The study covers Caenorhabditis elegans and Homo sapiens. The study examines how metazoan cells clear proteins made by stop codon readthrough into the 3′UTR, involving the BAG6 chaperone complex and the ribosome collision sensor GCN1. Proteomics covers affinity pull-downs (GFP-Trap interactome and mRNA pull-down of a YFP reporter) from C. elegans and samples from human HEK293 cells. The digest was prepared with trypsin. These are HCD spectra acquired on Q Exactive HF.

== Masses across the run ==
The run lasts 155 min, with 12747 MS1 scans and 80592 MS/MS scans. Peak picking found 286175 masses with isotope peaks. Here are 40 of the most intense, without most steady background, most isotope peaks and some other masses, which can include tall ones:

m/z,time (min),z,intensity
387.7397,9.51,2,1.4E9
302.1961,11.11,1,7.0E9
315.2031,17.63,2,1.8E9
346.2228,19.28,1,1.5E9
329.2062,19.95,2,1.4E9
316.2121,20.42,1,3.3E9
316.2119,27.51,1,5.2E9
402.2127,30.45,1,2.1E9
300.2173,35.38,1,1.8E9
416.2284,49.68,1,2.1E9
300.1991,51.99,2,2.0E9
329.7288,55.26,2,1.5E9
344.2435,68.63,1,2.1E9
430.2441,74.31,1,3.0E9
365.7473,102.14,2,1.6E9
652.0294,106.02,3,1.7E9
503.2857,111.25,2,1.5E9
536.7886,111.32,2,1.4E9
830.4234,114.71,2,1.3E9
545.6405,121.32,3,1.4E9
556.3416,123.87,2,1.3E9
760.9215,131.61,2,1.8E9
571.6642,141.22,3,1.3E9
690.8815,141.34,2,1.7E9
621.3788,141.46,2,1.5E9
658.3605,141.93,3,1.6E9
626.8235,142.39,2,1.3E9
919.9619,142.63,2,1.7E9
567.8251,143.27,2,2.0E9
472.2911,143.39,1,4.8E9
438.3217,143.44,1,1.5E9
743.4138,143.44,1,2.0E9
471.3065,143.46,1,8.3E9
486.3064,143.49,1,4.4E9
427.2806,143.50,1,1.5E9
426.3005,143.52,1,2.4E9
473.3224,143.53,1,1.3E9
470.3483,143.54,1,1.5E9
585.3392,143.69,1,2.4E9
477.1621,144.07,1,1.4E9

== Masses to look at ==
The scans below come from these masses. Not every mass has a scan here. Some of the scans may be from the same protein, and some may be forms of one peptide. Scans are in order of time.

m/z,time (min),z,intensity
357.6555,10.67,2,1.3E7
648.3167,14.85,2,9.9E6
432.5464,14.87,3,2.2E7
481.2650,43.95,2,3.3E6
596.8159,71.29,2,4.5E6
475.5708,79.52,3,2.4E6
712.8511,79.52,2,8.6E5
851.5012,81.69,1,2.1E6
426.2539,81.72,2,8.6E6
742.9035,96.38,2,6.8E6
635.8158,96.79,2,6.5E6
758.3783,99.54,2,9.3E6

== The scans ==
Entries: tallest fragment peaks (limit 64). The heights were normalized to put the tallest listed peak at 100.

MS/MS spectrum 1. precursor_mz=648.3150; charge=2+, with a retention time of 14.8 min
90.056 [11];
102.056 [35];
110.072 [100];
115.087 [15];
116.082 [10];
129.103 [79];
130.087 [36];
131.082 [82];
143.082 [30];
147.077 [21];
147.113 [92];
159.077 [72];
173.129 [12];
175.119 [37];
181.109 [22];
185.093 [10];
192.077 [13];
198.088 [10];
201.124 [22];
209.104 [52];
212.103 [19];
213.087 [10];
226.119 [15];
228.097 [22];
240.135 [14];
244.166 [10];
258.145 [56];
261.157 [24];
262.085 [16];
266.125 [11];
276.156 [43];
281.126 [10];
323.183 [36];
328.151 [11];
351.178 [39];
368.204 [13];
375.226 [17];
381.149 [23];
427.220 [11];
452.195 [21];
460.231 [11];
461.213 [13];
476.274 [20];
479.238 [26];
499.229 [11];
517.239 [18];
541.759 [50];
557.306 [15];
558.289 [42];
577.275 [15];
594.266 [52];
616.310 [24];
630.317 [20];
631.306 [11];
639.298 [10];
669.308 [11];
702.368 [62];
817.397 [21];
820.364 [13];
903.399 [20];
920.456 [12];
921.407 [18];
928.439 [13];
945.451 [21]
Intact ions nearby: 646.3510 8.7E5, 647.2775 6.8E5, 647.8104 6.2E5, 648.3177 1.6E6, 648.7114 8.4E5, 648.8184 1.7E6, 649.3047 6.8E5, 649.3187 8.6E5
Best hit: AAAHQDPETVEK - very high
Ions assigned: y1 (147.113), y2 (276.156), y3 (375.226), y4 (476.274), y6 (702.368), y7 (817.397), y8 (945.451), y9^2 (541.759), y10^2 (577.275), b2 (143.082), b4 (351.178), b5 (479.238), b6 (594.266), b8 (820.364), b9 (921.407), b9^2 (461.213), y1-H2O (129.103), y1-NH3 (130.087), y2-H2O (258.145), y8-NH3 (928.439), b9-H2O (903.399), a2 (115.087), a4 (323.183), int. TV-CO (173.129), int. AH-CO (181.109), int. DP-CO (185.093), int. TV (201.124), int. AH (209.104), int. DP (213.087), int. HQ (266.125), int. PET (328.151), int. PETV (427.220), E immonium (102.056), H immonium (110.072)

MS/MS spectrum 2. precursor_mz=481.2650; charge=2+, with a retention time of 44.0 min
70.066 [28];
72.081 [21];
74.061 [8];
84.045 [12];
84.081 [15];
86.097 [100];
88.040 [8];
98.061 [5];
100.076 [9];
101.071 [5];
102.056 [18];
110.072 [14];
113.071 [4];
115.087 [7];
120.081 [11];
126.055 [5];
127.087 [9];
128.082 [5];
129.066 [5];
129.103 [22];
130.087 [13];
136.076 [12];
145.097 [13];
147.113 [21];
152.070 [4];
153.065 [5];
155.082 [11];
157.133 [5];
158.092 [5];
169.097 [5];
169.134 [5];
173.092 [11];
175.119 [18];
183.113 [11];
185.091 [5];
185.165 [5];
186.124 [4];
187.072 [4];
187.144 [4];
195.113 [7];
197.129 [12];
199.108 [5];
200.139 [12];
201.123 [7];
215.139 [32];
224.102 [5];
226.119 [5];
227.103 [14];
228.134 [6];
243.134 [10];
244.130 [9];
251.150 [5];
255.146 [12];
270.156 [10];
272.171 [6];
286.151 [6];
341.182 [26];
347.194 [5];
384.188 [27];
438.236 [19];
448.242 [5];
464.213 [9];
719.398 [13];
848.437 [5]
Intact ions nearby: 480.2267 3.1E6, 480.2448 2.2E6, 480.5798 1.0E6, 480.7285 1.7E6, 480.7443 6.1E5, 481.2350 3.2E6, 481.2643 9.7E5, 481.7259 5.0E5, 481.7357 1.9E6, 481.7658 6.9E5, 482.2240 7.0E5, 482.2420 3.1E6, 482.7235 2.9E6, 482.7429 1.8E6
Best hit: IEGLTTAEK - very high
Ions assigned: y1 (147.113), y3 (347.194), y4 (448.242), y7 (719.398), y8 (848.437), b2 (243.134), y1-H2O (129.103), y1-NH3 (130.087), a2 (215.139), T immonium (74.061), E-H2O immonium (84.045), K-NH3 immonium (84.081), L/I immonium (86.097), E immonium (102.056)

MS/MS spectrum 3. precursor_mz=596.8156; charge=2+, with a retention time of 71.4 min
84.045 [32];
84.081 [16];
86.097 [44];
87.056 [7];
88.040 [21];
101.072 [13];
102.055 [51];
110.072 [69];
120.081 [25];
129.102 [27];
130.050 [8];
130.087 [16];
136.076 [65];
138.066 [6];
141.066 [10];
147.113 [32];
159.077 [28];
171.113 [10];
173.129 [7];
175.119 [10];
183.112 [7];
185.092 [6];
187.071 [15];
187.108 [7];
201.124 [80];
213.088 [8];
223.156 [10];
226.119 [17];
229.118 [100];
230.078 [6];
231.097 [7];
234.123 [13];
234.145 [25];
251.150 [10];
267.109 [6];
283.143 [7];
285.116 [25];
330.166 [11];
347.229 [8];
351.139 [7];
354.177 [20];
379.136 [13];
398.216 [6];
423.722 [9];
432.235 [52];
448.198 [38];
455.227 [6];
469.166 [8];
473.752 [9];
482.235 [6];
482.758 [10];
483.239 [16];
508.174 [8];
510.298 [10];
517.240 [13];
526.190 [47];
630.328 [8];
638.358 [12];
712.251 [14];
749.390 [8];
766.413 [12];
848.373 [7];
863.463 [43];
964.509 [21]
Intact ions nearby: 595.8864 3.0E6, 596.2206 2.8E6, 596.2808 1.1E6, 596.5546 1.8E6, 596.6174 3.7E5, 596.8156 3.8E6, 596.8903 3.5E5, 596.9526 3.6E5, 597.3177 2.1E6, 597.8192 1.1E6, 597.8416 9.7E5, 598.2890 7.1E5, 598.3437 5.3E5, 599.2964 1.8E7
Best hit: VETPQQYLSK - very high
Ions assigned: y1 (147.113), y2 (234.145), y3 (347.229), y4 (510.298), y6 (766.413), y7 (863.463), y7^2 (432.235), y8 (964.509), y8^2 (482.758), b2 (229.118), b3 (330.166), y1-H2O (129.102), y1-NH3 (130.087), y6-NH3 (749.390), y7-NH3^2 (423.722), y8-H2O^2 (473.752), a2 (201.124), int. ET-H2O (213.088), int. PQ (226.119), int. ET (231.097), int. PQQ (354.177), int. TPQQ (455.227), int. PQQY (517.240), int. PQQYL (630.328), E-H2O immonium (84.045), K-NH3 immonium (84.081), L/I immonium (86.097), Q immonium (101.072), E immonium (102.055), Y immonium (136.076)

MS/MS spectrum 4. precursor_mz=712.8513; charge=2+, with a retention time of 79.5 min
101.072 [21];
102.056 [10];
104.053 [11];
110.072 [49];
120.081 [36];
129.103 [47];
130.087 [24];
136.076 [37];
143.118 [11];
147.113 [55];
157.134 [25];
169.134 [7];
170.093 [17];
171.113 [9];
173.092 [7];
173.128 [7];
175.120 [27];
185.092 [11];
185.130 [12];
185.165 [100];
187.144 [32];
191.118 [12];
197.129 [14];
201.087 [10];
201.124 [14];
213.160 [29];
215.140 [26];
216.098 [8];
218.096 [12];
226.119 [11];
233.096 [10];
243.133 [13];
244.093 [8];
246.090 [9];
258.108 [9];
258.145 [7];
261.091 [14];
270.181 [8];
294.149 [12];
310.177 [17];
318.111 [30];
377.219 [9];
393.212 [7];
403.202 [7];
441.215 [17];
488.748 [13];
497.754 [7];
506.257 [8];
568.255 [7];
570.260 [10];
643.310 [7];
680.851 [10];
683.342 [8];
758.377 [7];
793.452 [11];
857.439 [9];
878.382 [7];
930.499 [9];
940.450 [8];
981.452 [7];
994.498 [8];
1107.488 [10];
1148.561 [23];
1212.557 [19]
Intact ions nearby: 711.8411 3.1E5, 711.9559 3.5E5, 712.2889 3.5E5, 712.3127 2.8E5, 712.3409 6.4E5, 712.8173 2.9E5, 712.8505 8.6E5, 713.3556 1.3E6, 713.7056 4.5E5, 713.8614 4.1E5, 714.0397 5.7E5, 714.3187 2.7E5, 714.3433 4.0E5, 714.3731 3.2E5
Best hit: MEGIHTLSVM[Oxidation]YK - very high
Ions assigned: y1 (147.113), y2 (310.177), y5 (643.310), y7 (857.439), y8 (994.498), y8^2 (497.754), b2 (261.091), b3 (318.111), b5 (568.255), y1-H2O (129.103), y1-NH3 (130.087), y3-CH4SO (393.212), y8-CH4SO (930.499), y8-H2O^2 (488.748), a2 (233.096), precursor-CH4SO^2 (680.851), E immonium (102.056), M immonium (104.053), H immonium (110.072), Y immonium (136.076)

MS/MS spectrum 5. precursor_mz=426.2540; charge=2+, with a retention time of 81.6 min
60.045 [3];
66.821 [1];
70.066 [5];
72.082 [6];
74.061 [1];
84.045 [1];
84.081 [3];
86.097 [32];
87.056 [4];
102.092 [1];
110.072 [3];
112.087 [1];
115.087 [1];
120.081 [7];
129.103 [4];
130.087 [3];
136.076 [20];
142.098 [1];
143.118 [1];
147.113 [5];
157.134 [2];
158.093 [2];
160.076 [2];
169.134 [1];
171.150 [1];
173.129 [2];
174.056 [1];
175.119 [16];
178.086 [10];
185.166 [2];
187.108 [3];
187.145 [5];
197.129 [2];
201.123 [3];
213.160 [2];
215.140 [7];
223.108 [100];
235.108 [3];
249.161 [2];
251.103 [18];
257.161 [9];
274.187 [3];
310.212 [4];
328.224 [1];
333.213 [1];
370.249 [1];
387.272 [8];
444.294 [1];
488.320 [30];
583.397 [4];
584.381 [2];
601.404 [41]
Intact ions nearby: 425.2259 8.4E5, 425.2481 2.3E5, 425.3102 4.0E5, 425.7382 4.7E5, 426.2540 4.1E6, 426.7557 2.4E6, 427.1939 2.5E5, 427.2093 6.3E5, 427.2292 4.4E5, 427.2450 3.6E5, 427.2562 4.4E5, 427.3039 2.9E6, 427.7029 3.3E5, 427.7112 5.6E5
Best hit: SYLTIVR - very high
Ions assigned: y1 (175.119), y2 (274.187), y3 (387.272), y4 (488.320), y5 (601.404), b2 (251.103), y1-NH3 (158.093), y2-NH3 (257.161), y3-NH3 (370.249), y5-H2O (583.397), y5-NH3 (584.381), a1 (60.045), a2 (223.108), int. IV-CO (185.166), int. LT-CO (187.145), int. LT-H2O (197.129), int. IV (213.160), int. LT (215.140), int. LTI-H2O (310.212), int. LTI (328.224), V immonium (72.082), T immonium (74.061), L/I immonium (86.097), R-NH3 immonium (112.087), Y immonium (136.076)

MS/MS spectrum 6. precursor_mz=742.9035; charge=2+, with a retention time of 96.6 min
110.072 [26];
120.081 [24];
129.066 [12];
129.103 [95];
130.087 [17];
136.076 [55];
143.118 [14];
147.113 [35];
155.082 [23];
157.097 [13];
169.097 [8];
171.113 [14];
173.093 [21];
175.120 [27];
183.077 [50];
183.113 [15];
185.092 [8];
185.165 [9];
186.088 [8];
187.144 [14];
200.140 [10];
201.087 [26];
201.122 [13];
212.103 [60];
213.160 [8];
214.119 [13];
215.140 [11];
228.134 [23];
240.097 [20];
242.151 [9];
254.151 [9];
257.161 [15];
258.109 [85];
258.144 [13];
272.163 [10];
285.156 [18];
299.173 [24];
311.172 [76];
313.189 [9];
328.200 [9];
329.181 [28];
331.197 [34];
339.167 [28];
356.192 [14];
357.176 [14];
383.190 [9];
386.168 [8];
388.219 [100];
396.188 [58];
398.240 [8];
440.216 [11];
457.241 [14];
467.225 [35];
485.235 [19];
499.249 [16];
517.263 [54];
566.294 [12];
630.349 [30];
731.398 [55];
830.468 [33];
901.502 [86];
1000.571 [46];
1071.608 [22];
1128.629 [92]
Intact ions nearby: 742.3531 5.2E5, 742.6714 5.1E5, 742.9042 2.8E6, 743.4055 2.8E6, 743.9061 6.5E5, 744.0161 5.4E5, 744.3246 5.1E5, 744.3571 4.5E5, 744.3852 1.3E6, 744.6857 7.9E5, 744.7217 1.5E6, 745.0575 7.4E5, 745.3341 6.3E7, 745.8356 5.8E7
Best hit: EAGVGAVAVTIEGPSK - very high
Ions assigned: y1 (147.113), y3 (331.197), y4 (388.219), y5 (517.263), y6 (630.349), y7 (731.398), y8 (830.468), y9 (901.502), y10 (1000.571), y11 (1071.608), y12 (1128.629), b2 (201.087), b3 (258.109), b4 (357.176), b6 (485.235), y1-H2O (129.103), y1-NH3 (130.087), y3-H2O (313.189), y5-H2O (499.249), b2-H2O (183.077), b3-H2O (240.097), b4-H2O (339.167), b5-H2O (396.188), b6-H2O (467.225), b7-H2O (566.294), a2 (173.093), a4 (329.181), a6 (457.241), int. AG (129.066), int. AV-CO (143.118), int. GP (155.082), int. GV (157.097), int. AV (171.113), int. VT-H2O (183.113), int. PS (185.092), int. TI-CO (187.144), int. VT (201.122), int. GVG (214.119), int. TI (215.140), int. AGV (228.134), int. AVA (242.151), int. AVT-H2O (254.151), int. AVT (272.163), int. AGVG (285.156), int. GAVA (299.173)

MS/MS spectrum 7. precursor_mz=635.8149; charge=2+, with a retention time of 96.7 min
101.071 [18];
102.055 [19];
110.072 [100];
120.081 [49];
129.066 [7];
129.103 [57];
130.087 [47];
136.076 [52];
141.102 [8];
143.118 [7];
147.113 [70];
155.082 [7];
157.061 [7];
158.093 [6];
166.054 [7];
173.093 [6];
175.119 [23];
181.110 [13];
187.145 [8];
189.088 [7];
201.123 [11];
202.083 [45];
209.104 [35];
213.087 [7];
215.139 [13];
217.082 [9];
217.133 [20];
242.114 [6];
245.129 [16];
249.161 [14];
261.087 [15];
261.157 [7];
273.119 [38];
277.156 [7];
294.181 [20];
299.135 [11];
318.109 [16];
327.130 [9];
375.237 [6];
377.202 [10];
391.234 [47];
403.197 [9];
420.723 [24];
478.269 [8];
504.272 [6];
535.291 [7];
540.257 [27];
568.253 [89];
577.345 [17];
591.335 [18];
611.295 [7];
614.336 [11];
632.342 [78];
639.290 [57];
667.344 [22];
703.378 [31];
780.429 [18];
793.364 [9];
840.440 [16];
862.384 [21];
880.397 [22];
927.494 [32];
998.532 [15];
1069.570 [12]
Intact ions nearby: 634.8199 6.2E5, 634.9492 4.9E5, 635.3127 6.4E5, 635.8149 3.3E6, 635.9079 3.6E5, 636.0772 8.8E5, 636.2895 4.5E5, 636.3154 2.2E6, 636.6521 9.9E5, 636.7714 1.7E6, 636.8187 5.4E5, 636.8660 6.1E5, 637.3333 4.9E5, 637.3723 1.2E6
Best hit: YN[Ammonia-loss]GIHAPGSPFK - moderate
Ions assigned: y1 (147.113), y2 (294.181), y3 (391.234), y4 (478.269), y5 (535.291), y6 (632.342), y7 (703.378), y8 (840.440), y8^2 (420.723), b2 (261.087), b3 (318.109), b5 (568.253), b6 (639.290), b8 (793.364), b9 (880.397), y1-H2O (129.103), y1-NH3 (130.087), y2-NH3 (277.156), y6-H2O (614.336), b9-H2O (862.384), a5 (540.257), a6 (611.295), int. PG (155.082), int. HA-CO (181.110), int. HA (209.104), int. PF-CO (217.133), int. PGS (242.114), int. PF (245.129), H immonium (110.072), F immonium (120.081), Y immonium (136.076)

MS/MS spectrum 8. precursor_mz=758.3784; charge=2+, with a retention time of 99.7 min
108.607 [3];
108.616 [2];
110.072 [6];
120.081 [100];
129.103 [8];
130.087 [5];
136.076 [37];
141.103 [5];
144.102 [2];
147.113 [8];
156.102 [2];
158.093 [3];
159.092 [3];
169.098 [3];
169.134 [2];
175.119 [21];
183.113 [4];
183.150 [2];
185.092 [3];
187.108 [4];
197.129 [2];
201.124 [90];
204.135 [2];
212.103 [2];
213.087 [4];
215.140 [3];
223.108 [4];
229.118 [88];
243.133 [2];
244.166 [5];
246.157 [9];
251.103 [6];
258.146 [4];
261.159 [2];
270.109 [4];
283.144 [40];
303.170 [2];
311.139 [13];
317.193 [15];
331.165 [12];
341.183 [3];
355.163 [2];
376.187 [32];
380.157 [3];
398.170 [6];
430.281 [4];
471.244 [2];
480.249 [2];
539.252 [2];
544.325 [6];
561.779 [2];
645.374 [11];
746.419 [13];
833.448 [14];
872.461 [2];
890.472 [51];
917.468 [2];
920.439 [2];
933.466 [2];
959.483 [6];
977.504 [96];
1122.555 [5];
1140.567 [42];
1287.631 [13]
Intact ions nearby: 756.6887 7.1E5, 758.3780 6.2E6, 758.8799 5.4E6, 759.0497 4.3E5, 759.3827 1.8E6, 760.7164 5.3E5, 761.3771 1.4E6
Best hit: DIFYSGSTTNIAAR - very high
Ions assigned: y1 (175.119), y2 (246.157), y3 (317.193), y4 (430.281), y5 (544.325), y6 (645.374), y7 (746.419), y8 (833.448), y9 (890.472), y10 (977.504), y11 (1140.567), y12 (1287.631), b2 (229.118), b3 (376.187), b4 (539.252), y1-NH3 (158.093), y9-H2O (872.461), y10-H2O (959.483), y10-H2O^2 (480.249), y11-H2O (1122.555), y11-H2O^2 (561.779), a2 (201.124), int. YS-CO (223.108), int. YS (251.103), int. IF (261.159), int. FY-CO (283.144), int. FY (311.139), int. FYS (398.170), F immonium (120.081), Y immonium (136.076)

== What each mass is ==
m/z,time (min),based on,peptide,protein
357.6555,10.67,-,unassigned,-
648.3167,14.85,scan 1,AAAHQDPETVEK,mct-3
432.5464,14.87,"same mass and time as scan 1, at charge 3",AAAHQDPETVEK,mct-3
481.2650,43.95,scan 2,IEGLTTAEK,mct-3
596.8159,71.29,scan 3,VETPQQYLSK,mct-3
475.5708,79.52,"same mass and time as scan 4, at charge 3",MEGIHTLSVM[Oxidation]YK,fln-1
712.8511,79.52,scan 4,MEGIHTLSVM[Oxidation]YK,fln-1
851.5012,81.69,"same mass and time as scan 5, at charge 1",SYLTIVR,nex-1
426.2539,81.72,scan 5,SYLTIVR,nex-1
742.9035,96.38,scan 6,EAGVGAVAVTIEGPSK,fln-1
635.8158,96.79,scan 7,YN[Ammonia-loss]GIHAPGSPFK (uncertain),"fln-1, if the peptide is right"
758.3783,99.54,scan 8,DIFYSGSTTNIAAR,mct-3

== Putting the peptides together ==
- Scans 1, 2, 3 and 8: 4 peptides of Major facilitator superfamily (MFS) profile domain-containing protein (mct-3, Q93896). These scans cover residues 12-23, 301-314, 338-347 and 415-423 of its 596 residues.
- Scans 4 and 6: 2 peptides of Calponin-homology (CH) domain-containing protein (fln-1, U4PBJ9). These scans cover residues 1822-1833 and 1881-1896 of its 2259 residues. Scan 7 may belong here too.